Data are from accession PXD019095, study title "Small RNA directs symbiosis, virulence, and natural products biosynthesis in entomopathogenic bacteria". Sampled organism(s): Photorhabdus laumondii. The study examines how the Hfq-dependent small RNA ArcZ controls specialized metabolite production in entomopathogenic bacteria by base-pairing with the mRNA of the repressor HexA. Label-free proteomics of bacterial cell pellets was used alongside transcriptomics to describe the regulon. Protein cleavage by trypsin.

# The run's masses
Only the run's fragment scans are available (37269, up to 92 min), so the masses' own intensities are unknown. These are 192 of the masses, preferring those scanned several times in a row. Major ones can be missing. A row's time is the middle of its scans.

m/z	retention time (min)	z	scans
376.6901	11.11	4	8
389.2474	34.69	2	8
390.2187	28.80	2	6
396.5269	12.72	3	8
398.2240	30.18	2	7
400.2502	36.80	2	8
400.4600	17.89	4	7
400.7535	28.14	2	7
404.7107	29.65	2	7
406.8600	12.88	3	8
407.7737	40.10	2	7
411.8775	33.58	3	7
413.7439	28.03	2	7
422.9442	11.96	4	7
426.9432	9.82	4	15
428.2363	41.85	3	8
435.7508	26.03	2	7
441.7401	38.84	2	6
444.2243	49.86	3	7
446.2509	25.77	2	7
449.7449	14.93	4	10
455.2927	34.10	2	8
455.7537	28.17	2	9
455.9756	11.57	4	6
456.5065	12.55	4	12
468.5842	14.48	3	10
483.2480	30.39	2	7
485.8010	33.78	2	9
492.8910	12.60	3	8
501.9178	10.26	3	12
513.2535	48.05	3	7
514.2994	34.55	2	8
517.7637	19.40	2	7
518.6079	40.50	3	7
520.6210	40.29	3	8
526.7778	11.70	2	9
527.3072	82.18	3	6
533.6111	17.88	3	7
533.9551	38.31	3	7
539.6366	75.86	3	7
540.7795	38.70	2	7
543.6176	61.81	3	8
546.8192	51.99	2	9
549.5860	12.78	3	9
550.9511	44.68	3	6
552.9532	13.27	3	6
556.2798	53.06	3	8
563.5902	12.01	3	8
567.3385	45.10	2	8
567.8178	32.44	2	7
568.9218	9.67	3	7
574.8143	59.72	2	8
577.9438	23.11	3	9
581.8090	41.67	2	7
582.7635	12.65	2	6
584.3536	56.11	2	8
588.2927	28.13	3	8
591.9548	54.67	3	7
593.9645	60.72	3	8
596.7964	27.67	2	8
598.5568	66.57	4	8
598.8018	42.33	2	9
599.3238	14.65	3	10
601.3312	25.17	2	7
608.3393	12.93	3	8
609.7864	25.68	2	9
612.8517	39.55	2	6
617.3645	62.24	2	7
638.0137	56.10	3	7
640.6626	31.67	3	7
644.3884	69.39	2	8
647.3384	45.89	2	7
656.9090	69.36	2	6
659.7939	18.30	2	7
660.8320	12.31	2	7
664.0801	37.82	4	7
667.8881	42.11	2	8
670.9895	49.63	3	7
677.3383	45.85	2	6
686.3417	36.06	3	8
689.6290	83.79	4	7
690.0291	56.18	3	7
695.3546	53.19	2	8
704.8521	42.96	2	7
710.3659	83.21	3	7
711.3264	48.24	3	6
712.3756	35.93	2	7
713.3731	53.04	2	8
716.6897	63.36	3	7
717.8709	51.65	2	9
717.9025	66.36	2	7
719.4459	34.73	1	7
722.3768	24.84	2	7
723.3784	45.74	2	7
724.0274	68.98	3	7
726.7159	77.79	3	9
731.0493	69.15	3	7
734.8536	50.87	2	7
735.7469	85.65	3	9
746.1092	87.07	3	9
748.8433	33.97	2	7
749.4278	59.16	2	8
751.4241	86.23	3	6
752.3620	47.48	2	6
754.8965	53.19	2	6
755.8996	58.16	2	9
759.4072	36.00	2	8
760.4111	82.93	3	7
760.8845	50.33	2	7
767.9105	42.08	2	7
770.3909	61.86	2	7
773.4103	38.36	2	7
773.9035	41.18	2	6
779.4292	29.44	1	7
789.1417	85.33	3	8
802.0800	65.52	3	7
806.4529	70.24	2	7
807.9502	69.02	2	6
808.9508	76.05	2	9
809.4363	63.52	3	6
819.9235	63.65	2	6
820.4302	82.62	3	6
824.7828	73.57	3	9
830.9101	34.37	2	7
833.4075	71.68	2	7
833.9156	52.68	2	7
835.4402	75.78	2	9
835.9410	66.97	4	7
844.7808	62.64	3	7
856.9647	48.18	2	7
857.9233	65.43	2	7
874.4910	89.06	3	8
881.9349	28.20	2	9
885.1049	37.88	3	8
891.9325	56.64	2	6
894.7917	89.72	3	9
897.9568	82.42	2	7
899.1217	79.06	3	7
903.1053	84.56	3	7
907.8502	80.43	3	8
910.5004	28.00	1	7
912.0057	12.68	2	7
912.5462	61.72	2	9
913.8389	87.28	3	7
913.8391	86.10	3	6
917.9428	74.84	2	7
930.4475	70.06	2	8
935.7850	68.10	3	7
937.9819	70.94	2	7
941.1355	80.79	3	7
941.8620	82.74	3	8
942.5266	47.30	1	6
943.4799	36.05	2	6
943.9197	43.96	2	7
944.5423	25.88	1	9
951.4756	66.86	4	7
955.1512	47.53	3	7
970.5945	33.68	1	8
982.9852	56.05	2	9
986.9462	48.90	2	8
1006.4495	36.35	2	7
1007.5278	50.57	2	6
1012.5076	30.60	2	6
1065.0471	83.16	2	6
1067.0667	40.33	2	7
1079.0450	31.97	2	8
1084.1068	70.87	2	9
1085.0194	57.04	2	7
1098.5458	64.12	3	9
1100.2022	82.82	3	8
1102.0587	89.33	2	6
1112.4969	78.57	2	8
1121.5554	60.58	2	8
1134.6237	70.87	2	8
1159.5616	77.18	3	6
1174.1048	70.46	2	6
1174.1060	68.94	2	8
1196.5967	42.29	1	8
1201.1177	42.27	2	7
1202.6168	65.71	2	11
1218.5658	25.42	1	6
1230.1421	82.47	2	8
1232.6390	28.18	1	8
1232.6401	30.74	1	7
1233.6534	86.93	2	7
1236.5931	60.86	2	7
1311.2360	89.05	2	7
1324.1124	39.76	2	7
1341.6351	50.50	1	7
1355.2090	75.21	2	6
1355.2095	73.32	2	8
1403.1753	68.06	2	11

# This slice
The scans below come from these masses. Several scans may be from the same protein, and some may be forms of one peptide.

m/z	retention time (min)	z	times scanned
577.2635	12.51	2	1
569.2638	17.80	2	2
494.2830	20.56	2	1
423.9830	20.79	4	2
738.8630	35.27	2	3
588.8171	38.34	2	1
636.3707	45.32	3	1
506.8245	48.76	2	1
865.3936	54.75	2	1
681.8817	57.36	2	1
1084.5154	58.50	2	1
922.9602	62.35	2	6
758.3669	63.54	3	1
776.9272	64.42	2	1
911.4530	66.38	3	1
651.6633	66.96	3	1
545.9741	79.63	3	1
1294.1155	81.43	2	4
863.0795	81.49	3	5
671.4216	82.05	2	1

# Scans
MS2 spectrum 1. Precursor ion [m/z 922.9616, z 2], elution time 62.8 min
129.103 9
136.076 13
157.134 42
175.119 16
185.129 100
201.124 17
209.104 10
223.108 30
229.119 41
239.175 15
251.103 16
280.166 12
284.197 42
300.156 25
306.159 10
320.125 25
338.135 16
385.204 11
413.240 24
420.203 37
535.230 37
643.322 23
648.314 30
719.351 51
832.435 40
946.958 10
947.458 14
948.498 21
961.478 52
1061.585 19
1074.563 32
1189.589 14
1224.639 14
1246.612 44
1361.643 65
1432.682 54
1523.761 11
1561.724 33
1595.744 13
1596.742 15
Peptide call: unknown

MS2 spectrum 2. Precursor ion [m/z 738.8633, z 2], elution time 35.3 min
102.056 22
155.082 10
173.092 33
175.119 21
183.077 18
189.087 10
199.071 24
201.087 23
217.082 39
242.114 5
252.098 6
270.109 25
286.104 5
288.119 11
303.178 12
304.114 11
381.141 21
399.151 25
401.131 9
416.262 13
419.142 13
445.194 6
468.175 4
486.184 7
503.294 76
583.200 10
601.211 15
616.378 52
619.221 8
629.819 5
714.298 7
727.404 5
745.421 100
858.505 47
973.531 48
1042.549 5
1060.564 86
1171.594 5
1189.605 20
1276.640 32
Peptide call: EASESDIEISLQR - 0.99
Peak identities: 175.119 is y1; 303.178 is y2; 416.262 is y3; 503.294 is y4; 616.378 is y5; 745.421 is y6; 858.505 is y7; 973.531 is y8; 1060.564 is y9; 1189.605 is y10; 1276.640 is y11; 201.087 is b2; 288.119 is b3; 619.221 is b6; 727.404 is y6-H2O; 1042.549 is y9-H2O; 1171.594 is y10-H2O; 629.819 is y11-H2O++; 183.077 is b2-H2O; 270.109 is b3-H2O; 399.151 is b4-H2O; 486.184 is b5-H2O; 601.211 is b6-H2O; 714.298 is b7-H2O; 102.056 is a1; 173.092 is a2; 189.087 is internal-SE-CO; 199.071 is internal-SE-H2O; 217.082 is internal-SE; 286.104 is internal-SES-H2O; 304.114 is internal-SES; 419.142 is internal-SESD; 445.194 is internal-ESDI

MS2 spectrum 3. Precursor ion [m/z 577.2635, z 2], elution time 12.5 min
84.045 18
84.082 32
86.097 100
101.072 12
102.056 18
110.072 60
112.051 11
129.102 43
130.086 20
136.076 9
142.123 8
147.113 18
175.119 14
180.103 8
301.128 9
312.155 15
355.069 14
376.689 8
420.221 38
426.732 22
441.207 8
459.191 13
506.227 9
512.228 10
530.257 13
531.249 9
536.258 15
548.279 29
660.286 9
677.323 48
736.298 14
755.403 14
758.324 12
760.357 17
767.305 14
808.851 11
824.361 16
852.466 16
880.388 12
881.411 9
Peptide call: ESLM(+15.99)EQGTSR - 0.99
Peak identities: 175.119 is y1; 420.221 is y4; 548.279 is y5; 677.323 is y6; 824.361 is y7; 531.249 is y5-NH3; 760.357 is y7-CH4SO; 312.155 is b3-H2O; 459.191 is b4-H2O; 102.056 is a1; 84.045 is E-H2O immonium; 86.097 is L/I immonium; 101.072 is Q immonium

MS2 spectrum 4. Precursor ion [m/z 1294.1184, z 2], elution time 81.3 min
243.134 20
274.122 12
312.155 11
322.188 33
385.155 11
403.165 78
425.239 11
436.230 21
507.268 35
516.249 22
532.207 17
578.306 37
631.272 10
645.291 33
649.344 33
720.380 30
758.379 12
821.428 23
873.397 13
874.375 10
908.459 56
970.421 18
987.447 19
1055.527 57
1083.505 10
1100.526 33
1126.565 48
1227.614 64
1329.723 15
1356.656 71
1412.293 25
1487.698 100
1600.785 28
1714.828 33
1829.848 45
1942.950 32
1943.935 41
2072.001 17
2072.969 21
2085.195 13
Peptide call: IEC(+57.02)LELDNLMETAFSTAAAANFR - 0.99
Peak identities: 322.188 is y2; 436.230 is y3; 507.268 is y4; 578.306 is y5; 649.344 is y6; 720.380 is y7; 821.428 is y8; 908.459 is y9; 1055.527 is y10; 1126.565 is y11; 1227.614 is y12; 1356.656 is y13; 1487.698 is y14; 1600.785 is y15; 1714.828 is y16; 1829.848 is y17; 1942.950 is y18; 243.134 is b2; 403.165 is b3; 516.249 is b4; 645.291 is b5; 758.379 is b6; 873.397 is b7; 987.447 is b8; 1100.526 is b9; 385.155 is b3-H2O; 970.421 is b8-NH3; 1083.505 is b9-NH3; 274.122 is internal-C(+57.02)L; 532.207 is internal-EC(+57.02)LE; 1943.935 is y18 isotope

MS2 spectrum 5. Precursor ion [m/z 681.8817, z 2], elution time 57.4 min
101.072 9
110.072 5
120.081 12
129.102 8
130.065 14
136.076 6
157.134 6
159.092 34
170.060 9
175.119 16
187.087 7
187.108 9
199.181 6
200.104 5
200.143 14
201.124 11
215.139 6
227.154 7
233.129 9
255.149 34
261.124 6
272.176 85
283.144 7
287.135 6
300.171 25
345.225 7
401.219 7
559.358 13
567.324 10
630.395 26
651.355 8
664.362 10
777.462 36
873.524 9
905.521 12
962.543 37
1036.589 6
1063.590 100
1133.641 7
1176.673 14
Peptide call: WLTGQFATLAVR - 0.99
Peak identities: 175.119 is y1; 345.225 is y3; 559.358 is y5; 630.395 is y6; 777.462 is y7; 905.521 is y8; 962.543 is y9; 1063.590 is y10; 1176.673 is y11; 300.171 is b2; 401.219 is b3; 272.176 is a2; 215.139 is internal-LT; 287.135 is internal-TGQ; 101.072 is Q immonium; 120.081 is F immonium; 159.092 is W immonium

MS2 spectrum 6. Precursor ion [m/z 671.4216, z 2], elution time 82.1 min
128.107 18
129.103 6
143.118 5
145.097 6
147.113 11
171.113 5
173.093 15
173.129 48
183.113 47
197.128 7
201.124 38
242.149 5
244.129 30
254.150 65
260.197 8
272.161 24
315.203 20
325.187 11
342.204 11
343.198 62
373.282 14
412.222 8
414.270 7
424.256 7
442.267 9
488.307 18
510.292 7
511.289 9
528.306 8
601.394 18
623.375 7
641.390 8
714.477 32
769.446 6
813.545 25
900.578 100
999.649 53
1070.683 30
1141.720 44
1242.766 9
Peptide call: VTAAVSVLLDLLK - 0.99
Peak identities: 147.113 is y1; 260.197 is y2; 373.282 is y3; 488.307 is y4; 601.394 is y5; 714.477 is y6; 813.545 is y7; 900.578 is y8; 999.649 is y9; 1070.683 is y10; 1141.720 is y11; 1242.766 is y12; 201.124 is b2; 272.161 is b3; 343.198 is b4; 442.267 is b5; 129.103 is y1-H2O; 183.113 is b2-H2O; 254.150 is b3-H2O; 325.187 is b4-H2O; 424.256 is b5-H2O; 511.289 is b6-H2O; 173.129 is a2; 315.203 is a4; 414.270 is a5; 143.118 is internal-AV-CO; 145.097 is internal-TA-CO; 171.113 is internal-AV; 173.093 is internal-TA; 242.149 is internal-AAV; 244.129 is internal-TAA; 342.204 is internal-LLD

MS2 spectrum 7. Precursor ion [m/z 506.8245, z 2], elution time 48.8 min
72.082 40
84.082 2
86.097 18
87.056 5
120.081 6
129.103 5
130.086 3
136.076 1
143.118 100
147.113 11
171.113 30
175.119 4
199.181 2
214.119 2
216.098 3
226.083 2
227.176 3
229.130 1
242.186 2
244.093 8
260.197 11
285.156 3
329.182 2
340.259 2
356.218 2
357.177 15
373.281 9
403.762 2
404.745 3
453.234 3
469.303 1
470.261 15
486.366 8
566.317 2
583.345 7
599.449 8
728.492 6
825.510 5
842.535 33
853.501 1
Peptide call: AVNELLILK - 0.99
Peak identities: 147.113 is y1; 260.197 is y2; 373.281 is y3; 486.366 is y4; 599.449 is y5; 728.492 is y6; 842.535 is y7; 171.113 is b2; 285.156 is b3; 129.103 is y1-H2O; 130.086 is y1-NH3; 242.186 is y2-H2O; 825.510 is y7-NH3; 143.118 is a2; 199.181 is internal-LL-CO; 214.119 is internal-VN; 216.098 is internal-NE-CO; 226.083 is internal-NE-H2O; 227.176 is internal-LL; 244.093 is internal-NE; 340.259 is internal-LLI; 356.218 is internal-ELL; 357.177 is internal-NEL; 469.303 is internal-ELLI; 470.261 is internal-NELL; 72.082 is V immonium; 84.082 is K-NH3 immonium; 86.097 is L/I immonium; 87.056 is N immonium

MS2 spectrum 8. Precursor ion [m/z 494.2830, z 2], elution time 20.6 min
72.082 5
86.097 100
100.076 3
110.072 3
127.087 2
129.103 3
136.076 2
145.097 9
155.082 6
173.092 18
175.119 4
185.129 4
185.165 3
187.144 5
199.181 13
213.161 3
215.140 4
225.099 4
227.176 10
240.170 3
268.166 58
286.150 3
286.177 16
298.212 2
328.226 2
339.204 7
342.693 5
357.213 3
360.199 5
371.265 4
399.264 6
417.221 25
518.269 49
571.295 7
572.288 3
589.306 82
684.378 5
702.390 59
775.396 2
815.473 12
Peptide call: ATILATGGAGR - 0.99
Peak identities: 175.119 is y1; 360.199 is y4; 417.221 is y5; 518.269 is y6; 589.306 is y7; 702.390 is y8; 815.473 is y9; 173.092 is b2; 286.177 is b3; 399.264 is b4; 286.150 is y3-NH3; 571.295 is y7-H2O; 684.378 is y8-H2O; 342.693 is y8-H2O++; 155.082 is b2-H2O; 268.166 is b3-H2O; 145.097 is a2; 371.265 is a4; 185.129 is internal-LA; 187.144 is internal-TI-CO; 199.181 is internal-IL-CO; 215.140 is internal-TI; 227.176 is internal-IL; 298.212 is internal-ILA; 328.226 is internal-TIL; 86.097 is L/I immonium

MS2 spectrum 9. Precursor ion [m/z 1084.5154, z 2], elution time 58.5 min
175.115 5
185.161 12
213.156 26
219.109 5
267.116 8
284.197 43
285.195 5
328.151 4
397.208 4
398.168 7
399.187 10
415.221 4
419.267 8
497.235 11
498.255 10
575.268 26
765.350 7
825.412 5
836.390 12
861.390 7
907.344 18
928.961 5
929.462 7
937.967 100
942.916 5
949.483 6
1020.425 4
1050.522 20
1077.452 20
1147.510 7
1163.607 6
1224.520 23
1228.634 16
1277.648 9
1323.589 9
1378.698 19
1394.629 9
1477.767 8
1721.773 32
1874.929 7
Peptide call: VIAYPTEAVFGLGC(+57.02)DPDSEK - 0.99
Peak identities: 575.268 is y5; 907.344 is y8; 1020.425 is y9; 1077.452 is y10; 1224.520 is y11; 1323.589 is y12; 1394.629 is y13; 1721.773 is y16; 861.390 is y16++; 942.916 is y17++; 284.197 is b3; 328.151 is internal-PTE; 399.187 is internal-PTEA; 498.255 is internal-PTEAV; 285.195 is b3 isotope

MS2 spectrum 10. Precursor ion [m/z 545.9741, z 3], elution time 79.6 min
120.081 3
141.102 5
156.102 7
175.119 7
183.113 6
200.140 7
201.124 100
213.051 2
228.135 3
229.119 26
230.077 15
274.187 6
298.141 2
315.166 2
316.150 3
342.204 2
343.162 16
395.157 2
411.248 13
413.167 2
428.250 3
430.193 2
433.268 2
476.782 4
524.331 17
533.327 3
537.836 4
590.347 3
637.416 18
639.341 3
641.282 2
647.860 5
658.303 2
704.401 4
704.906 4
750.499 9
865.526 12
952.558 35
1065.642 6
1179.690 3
Peptide call: DILDNLSDIILHVR - 0.99
Peak identities: 175.119 is y1; 274.187 is y2; 411.248 is y3; 524.331 is y4; 637.416 is y5; 750.499 is y6; 865.526 is y7; 433.268 is y7++; 952.558 is y8; 476.782 is y8++; 1065.642 is y9; 533.327 is y9++; 1179.690 is y10; 590.347 is y10++; 647.860 is y11++; 704.401 is y12++; 229.119 is b2; 342.204 is b3; 639.341 is y11-NH3++; 201.124 is a2; 200.140 is internal-NL-CO; 228.135 is internal-NL; 230.077 is internal-DN; 298.141 is internal-LSD-H2O; 315.166 is internal-NLS; 316.150 is internal-LSD; 343.162 is internal-LDN; 430.193 is internal-DNLS; 704.906 is y12++ isotope

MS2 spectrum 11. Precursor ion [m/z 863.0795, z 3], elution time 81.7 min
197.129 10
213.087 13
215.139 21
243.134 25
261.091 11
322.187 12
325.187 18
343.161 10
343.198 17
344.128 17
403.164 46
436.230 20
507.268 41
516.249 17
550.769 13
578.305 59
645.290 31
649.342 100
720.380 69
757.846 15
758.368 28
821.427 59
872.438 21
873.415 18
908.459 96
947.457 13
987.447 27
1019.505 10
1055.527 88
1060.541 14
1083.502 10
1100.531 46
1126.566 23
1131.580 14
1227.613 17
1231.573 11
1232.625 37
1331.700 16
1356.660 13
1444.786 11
The same neutral mass as scan 4, in a different charge state and at about the same time. Shared peaks include scan 4's y6, y7, y8, y9, y10, y11, y12 and y13.
Peptide call: IEC(+57.02)LELDNLMETAFSTAAAANFR - 0.99
Peak identities: 322.187 is y2; 436.230 is y3; 507.268 is y4; 578.305 is y5; 649.342 is y6; 720.380 is y7; 821.427 is y8; 908.459 is y9; 1055.527 is y10; 1126.566 is y11; 1227.613 is y12; 1356.660 is y13; 243.134 is b2; 403.164 is b3; 516.249 is b4; 645.290 is b5; 987.447 is b8; 1100.531 is b9; 1231.573 is b10; 1083.502 is b9-NH3; 215.139 is a2; 261.091 is internal-ME; 343.161 is internal-LDN
Looks chimeric with: ITQLLNESLMLVTALNTHIGYDK [z=3] - 343.198 is b3; 947.457 is y8; 1060.541 is y9; 1131.580 is y10; 1232.625 is y11; 1331.700 is y12; 1444.786 is y13

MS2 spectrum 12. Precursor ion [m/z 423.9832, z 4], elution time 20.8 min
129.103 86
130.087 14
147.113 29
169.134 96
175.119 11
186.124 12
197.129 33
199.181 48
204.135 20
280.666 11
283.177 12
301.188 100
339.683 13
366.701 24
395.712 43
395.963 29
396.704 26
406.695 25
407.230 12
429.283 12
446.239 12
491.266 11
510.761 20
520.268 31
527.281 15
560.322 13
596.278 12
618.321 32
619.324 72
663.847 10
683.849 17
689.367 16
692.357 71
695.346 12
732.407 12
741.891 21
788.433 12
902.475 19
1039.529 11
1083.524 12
Peptide call: unassigned

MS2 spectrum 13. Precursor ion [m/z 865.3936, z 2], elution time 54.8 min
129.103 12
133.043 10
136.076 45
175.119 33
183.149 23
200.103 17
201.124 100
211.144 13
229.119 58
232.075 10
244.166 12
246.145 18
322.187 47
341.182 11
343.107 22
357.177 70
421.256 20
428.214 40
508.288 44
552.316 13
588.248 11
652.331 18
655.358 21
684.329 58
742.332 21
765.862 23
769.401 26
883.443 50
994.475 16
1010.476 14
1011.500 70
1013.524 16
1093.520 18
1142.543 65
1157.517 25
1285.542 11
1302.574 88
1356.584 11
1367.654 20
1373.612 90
Peptide call: DLQAC(+57.02)MQNNFSVFR - 0.99
Peak identities: 175.119 is y1; 322.187 is y2; 421.256 is y3; 508.288 is y4; 655.358 is y5; 769.401 is y6; 883.443 is y7; 1011.500 is y8; 1142.543 is y9; 1302.574 is y10; 1373.612 is y11; 229.119 is b2; 357.177 is b3; 428.214 is b4; 588.248 is b5; 994.475 is y8-NH3; 1285.542 is y10-NH3; 1356.584 is y11-NH3; 742.332 is y12-H2O++; 201.124 is a2; 200.103 is internal-QA; 232.075 is internal-AC(+57.02); 133.043 is C(cam) immonium
Looks chimeric with: LSYPIM(+15.99)DDLDIYTR [z=2] - 552.316 is y4; 1010.476 is y8; 1157.517 is y9; 1367.654 is y11

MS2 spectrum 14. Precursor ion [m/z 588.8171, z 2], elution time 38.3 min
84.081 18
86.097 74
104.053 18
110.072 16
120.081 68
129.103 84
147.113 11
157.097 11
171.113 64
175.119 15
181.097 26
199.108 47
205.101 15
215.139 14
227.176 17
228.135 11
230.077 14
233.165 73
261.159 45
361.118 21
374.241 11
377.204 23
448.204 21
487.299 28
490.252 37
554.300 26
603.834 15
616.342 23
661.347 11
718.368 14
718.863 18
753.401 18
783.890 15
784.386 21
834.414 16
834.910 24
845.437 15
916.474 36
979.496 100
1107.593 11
Peptide call: FLAGVQLN(+0.98)GEK - 0.90
Peak identities: 147.113 is y1; 448.204 is y4; 845.437 is y8; 916.474 is y9; 261.159 is b2; 616.342 is b6; 129.103 is y1-H2O; 233.165 is a2; 228.135 is internal-AGV; 84.081 is K-NH3 immonium; 86.097 is L/I immonium; 120.081 is F immonium

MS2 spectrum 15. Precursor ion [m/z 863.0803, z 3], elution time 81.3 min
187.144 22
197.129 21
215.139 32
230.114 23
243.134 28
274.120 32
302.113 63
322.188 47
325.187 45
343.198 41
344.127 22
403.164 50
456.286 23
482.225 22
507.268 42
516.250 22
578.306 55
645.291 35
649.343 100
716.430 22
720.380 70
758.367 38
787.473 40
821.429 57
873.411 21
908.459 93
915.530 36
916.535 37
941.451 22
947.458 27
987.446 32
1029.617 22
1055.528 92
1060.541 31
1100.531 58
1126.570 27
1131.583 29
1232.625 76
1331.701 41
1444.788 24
Same precursor as scan 11 and at about the same time. The peaks in common include scan 11's y4, y5, y6, y7, y8, y9, y10 and y11.
Peptide call: IEC(+57.02)LELDNLMETAFSTAAAANFR - 0.99
Peak identities: 322.188 is y2; 507.268 is y4; 578.306 is y5; 649.343 is y6; 720.380 is y7; 821.429 is y8; 908.459 is y9; 1055.528 is y10; 1126.570 is y11; 243.134 is b2; 403.164 is b3; 516.250 is b4; 645.291 is b5; 873.411 is b7; 987.446 is b8; 1100.531 is b9; 215.139 is a2; 274.120 is internal-C(+57.02)L
Looks chimeric with: ITQLLNESLMLVTALNTHIGYDK [z=3] - 343.198 is b3; 456.286 is b4; 482.225 is y4; 947.458 is y8; 1060.541 is y9; 1131.583 is y10; 1232.625 is y11; 1331.701 is y12; 1444.788 is y13

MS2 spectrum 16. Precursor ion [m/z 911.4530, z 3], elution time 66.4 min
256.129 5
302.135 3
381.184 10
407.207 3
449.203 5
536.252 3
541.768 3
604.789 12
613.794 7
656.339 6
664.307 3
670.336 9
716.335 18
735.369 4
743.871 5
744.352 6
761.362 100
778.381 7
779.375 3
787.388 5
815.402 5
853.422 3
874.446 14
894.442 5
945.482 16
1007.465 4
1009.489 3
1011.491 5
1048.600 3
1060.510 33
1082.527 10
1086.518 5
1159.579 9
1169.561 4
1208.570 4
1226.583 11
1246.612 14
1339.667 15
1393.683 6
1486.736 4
Peptide call: SPAFEAIHSAASGLFSVDAIPQETMR - 0.99
Peak identities: 407.207 is y3; 536.252 is y4; 664.307 is y5; 761.362 is y6; 381.184 is y6++; 874.446 is y7; 945.482 is y8; 1060.510 is y9; 1159.579 is y10; 1246.612 is y11; 1393.683 is y12; 256.129 is b3; 853.422 is b8; 1011.491 is b10; 1082.527 is b11; 541.768 is b11++; 1169.561 is b12; 1226.583 is b13; 613.794 is b13++; 1339.667 is b14; 670.336 is b14++; 1486.736 is b15; 743.871 is b15++; 787.388 is b16++; 894.442 is b18++; 1208.570 is b13-H2O; 604.789 is b13-H2O++; 778.381 is b16-H2O++; 302.135 is internal-SVD; 449.203 is internal-FSVD

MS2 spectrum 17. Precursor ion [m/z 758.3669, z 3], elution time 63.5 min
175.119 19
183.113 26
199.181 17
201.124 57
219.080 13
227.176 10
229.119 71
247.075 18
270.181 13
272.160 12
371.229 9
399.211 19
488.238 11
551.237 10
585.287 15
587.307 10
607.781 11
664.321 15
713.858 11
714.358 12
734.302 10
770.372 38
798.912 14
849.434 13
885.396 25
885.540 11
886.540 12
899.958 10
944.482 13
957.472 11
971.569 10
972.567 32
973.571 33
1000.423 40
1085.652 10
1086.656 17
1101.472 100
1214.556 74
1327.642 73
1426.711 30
Peptide call: LDMDTTGLVLLTDDGQWSHR - 0.99
Peak identities: 175.119 is y1; 399.211 is y3; 585.287 is y4; 770.372 is y6; 885.396 is y7; 1000.423 is y8; 1101.472 is y9; 551.237 is y9++; 1214.556 is y10; 607.781 is y10++; 1327.642 is y11; 664.321 is y11++; 1426.711 is y12; 713.858 is y12++; 798.912 is y14++; 849.434 is y15++; 899.958 is y16++; 957.472 is y17++; 229.119 is b2; 734.302 is b7; 201.124 is a2; 199.181 is internal-LL-CO; 219.080 is internal-DM-CO; 227.176 is internal-LL; 247.075 is internal-DM; 270.181 is internal-GLV; 272.160 is internal-TGL; 371.229 is internal-TGLV; 714.358 is y12++ isotope

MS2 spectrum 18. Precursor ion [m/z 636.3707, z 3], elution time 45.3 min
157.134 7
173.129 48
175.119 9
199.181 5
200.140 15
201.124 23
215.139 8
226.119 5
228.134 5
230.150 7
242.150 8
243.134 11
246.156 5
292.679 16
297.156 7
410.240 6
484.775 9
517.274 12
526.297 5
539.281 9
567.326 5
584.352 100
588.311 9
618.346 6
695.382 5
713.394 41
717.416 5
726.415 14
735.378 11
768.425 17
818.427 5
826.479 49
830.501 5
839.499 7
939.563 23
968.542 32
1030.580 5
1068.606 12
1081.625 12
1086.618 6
Peptide call: TVTKPAQLEILEPQIAR - 0.99
Peak identities: 175.119 is y1; 246.156 is y2; 584.352 is y5; 292.679 is y5++; 713.394 is y6; 826.479 is y7; 939.563 is y8; 1068.606 is y9; 201.124 is b2; 726.415 is b7; 839.499 is b8; 968.542 is b9; 484.775 is b9++; 1081.625 is b10; 567.326 is y5-NH3; 695.382 is y6-H2O; 526.297 is y9-NH3++; 173.129 is a2; 215.139 is internal-LE-CO; 226.119 is internal-PQ; 230.150 is internal-TK; 242.150 is internal-QL; 243.134 is internal-LE; 297.156 is internal-PAQ; 410.240 is internal-PAQL; 539.281 is internal-PAQLE

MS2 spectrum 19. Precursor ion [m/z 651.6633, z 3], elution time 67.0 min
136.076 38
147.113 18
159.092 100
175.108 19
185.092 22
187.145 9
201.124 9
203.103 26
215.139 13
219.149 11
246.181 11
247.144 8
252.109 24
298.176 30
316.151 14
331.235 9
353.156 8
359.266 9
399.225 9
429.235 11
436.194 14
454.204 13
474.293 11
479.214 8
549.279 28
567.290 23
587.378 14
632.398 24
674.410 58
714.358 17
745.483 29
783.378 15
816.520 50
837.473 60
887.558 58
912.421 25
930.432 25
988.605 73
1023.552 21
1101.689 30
Peptide call: NHTTIFSEWYSLDLVK - 0.99
Peak identities: 147.113 is y1; 246.181 is y2; 359.266 is y3; 474.293 is y4; 587.378 is y5; 674.410 is y6; 837.473 is y7; 1023.552 is y8; 252.109 is b2; 353.156 is b3; 454.204 is b4; 567.290 is b5; 714.358 is b6; 930.432 is b8; 436.194 is b4-H2O; 549.279 is b5-H2O; 783.378 is b7-H2O; 912.421 is b8-H2O; 187.145 is internal-TI-CO; 201.124 is internal-SL; 215.139 is internal-TI; 316.151 is internal-SLD; 429.235 is internal-SLDL; 479.214 is internal-YSLD; 136.076 is Y immonium; 159.092 is W immonium
Looks chimeric with: TTLTAAITTVLAK [z=2] - 203.103 is b2; 331.235 is y3; 632.398 is y6; 745.483 is y7; 816.520 is y8; 887.558 is y9; 988.605 is y10; 1101.689 is y11

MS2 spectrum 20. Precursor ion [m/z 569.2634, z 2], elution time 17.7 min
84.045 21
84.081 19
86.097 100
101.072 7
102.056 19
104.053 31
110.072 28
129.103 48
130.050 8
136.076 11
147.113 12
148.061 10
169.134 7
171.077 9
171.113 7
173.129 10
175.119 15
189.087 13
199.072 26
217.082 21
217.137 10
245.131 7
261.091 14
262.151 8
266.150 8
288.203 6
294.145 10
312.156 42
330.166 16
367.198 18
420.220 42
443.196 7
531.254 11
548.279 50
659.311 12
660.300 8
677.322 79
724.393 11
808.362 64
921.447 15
Against scan 3, the neutral mass is about 16.00 Da lighter. Recurring here: scan 3's y1, y4, y5 and y6. Moved by the same mass: scan 3's y7 to 808.362.
Peptide call: ESLMEQGTSR - 0.99
Peak identities: 175.119 is y1; 262.151 is y2; 420.220 is y4; 548.279 is y5; 677.322 is y6; 808.362 is y7; 921.447 is y8; 217.082 is b2; 330.166 is b3; 531.254 is y5-NH3; 659.311 is y6-H2O; 660.300 is y6-NH3; 199.072 is b2-H2O; 312.156 is b3-H2O; 443.196 is b4-H2O; 102.056 is a1; 189.087 is a2; 217.137 is internal-LM-CO; 245.131 is internal-LM; 261.091 is internal-ME; 84.045 is E-H2O immonium; 86.097 is L/I immonium; 101.072 is Q immonium; 104.053 is M immonium

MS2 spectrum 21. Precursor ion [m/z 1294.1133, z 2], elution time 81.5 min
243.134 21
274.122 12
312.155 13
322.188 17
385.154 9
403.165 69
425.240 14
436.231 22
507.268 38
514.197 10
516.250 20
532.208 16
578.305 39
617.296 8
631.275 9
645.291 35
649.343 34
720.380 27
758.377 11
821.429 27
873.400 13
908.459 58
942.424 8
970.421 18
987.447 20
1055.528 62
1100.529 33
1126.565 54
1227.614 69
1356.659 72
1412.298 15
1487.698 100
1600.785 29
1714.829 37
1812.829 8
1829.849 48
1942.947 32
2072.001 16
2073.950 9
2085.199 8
The same neutral mass as scan 11, at another charge and at about the same time. The peaks in common include scan 11's y6, y7, y8, y9, y10, y11, y12 and y13.
Peptide call: IEC(+57.02)LELDNLMETAFSTAAAANFR - 0.99
Peak identities: 322.188 is y2; 436.231 is y3; 507.268 is y4; 578.305 is y5; 649.343 is y6; 720.380 is y7; 821.429 is y8; 908.459 is y9; 1055.528 is y10; 1126.565 is y11; 1227.614 is y12; 1356.659 is y13; 1487.698 is y14; 1600.785 is y15; 1714.829 is y16; 1829.849 is y17; 1942.947 is y18; 243.134 is b2; 403.165 is b3; 516.250 is b4; 645.291 is b5; 758.377 is b6; 873.400 is b7; 987.447 is b8; 1100.529 is b9; 1812.829 is y17-NH3; 385.154 is b3-H2O; 970.421 is b8-NH3; 617.296 is a5; 274.122 is internal-C(+57.02)L; 532.208 is internal-EC(+57.02)LE

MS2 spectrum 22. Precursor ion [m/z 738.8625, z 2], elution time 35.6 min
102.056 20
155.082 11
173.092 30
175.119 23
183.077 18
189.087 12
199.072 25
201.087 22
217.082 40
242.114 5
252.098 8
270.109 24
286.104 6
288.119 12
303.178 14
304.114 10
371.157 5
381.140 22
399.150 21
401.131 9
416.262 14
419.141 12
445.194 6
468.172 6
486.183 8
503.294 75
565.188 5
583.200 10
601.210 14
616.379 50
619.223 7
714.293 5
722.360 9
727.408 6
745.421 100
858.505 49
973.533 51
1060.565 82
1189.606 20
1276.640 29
Same precursor as scan 2 and at about the same time. Shared peaks include that scan's y4, y5, y6, y7, y8, y9, y10 and y11.
Peptide call: EASESDIEISLQR - 0.99
Peak identities: 175.119 is y1; 303.178 is y2; 416.262 is y3; 503.294 is y4; 616.379 is y5; 745.421 is y6; 858.505 is y7; 973.533 is y8; 1060.565 is y9; 1189.606 is y10; 1276.640 is y11; 201.087 is b2; 288.119 is b3; 619.223 is b6; 727.408 is y6-H2O; 183.077 is b2-H2O; 270.109 is b3-H2O; 399.150 is b4-H2O; 486.183 is b5-H2O; 601.210 is b6-H2O; 714.293 is b7-H2O; 102.056 is a1; 173.092 is a2; 189.087 is internal-SE-CO; 199.072 is internal-SE-H2O; 217.082 is internal-SE; 286.104 is internal-SES-H2O; 304.114 is internal-SES; 419.141 is internal-SESD; 445.194 is internal-ESDI

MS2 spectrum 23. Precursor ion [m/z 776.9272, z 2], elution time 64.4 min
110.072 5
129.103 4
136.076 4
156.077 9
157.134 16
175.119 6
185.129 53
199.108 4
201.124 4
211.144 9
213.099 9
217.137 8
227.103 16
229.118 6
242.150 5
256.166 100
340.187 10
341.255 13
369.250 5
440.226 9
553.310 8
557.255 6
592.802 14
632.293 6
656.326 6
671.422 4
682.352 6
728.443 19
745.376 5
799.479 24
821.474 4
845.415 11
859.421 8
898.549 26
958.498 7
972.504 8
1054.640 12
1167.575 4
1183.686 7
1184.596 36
Peptide call: not identified
Seems to contain ions of: AAVEEGVVAGGGVALVR [z=2] - 175.119 is y1; 242.150 is b3; 557.255 is b6; 656.326 is b7; 671.422 is y7; 728.443 is y8; 799.479 is y9; 898.549 is y10; 1054.640 is y12; 1183.686 is y13

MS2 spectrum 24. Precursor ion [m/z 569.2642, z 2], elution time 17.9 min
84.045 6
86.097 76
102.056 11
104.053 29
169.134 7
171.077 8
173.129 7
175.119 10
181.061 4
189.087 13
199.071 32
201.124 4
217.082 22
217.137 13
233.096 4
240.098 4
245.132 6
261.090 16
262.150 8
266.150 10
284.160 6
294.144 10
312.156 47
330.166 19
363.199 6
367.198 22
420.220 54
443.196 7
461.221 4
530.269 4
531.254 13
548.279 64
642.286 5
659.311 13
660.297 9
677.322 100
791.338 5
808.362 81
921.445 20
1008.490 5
Same precursor as scan 20 and at about the same time. Shared peaks include that scan's b3, y1, y2, y4, y5, y6, y7 and y8.
Peptide call: ESLMEQGTSR - 0.99
Peak identities: 175.119 is y1; 262.150 is y2; 363.199 is y3; 420.220 is y4; 548.279 is y5; 677.322 is y6; 808.362 is y7; 921.445 is y8; 217.082 is b2; 330.166 is b3; 530.269 is y5-H2O; 531.254 is y5-NH3; 659.311 is y6-H2O; 660.297 is y6-NH3; 791.338 is y7-NH3; 199.071 is b2-H2O; 312.156 is b3-H2O; 443.196 is b4-H2O; 102.056 is a1; 189.087 is a2; 173.129 is internal-SL-CO; 201.124 is internal-SL; 217.137 is internal-LM-CO; 233.096 is internal-ME-CO; 245.132 is internal-LM; 261.090 is internal-ME; 84.045 is E-H2O immonium; 86.097 is L/I immonium; 104.053 is M immonium

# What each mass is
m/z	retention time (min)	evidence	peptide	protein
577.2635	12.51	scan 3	ESLM(+15.99)EQGTSR	sdhA
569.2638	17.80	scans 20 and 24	ESLMEQGTSR	sdhA
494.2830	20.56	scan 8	ATILATGGAGR	sdhA
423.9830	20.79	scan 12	no label	-
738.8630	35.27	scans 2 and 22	EASESDIEISLQR	sdhA
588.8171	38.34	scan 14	FLAGVQLN(+0.98)GEK	rsuA
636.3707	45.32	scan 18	TVTKPAQLEILEPQIAR	rsuA
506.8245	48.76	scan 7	AVNELLILK	tsaC
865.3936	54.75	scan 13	DLQAC(+57.02)MQNNFSVFR	sdhA
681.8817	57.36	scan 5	WLTGQFATLAVR	tsaC
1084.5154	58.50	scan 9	VIAYPTEAVFGLGC(+57.02)DPDSEK	tsaC
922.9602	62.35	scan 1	no label	-
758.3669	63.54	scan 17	LDMDTTGLVLLTDDGQWSHR	rsuA
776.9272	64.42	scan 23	no label	-
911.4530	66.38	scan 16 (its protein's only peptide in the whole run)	SPAFEAIHSAASGLFSVDAIPQETMR	Helix-turn-helix domain-containing protein (A0A6L9JIM9) (rests on one peptide)
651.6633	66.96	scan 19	NHTTIFSEWYSLDLVK	sdhA
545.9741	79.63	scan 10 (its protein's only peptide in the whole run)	DILDNLSDIILHVR	Insecticidal toxin complex protein TccB (A0A6L9JM45) (rests on one peptide)
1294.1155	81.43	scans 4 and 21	IEC(+57.02)LELDNLMETAFSTAAAANFR	sdhA
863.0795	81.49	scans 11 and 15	IEC(+57.02)LELDNLMETAFSTAAAANFR	sdhA
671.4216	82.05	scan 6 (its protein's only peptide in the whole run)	VTAAVSVLLDLLK	tssC (rests on one peptide)

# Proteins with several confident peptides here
- Scans 2, 3, 4, 8, 11, 13, 15, 19, 20, 21, 22 and 24: 6 peptides of Succinate dehydrogenase flavoprotein subunit (sdhA, A0A6L9JG92). These scans cover residues 156-171, 197-207, 421-443, 462-475 and 511-533 of its 588 residues.
- Scans 5, 7 and 9: 3 peptides of Threonylcarbamoyl-AMP synthase (tsaC, Q7MYI5). These scans cover residues 21-49 and 105-116 of its 189 residues.
- Scans 14, 17 and 18: 3 peptides of Pseudouridine synthase (rsuA, A0A6L9JF89). These scans cover residues 101-120 and 148-175 of its 233 residues.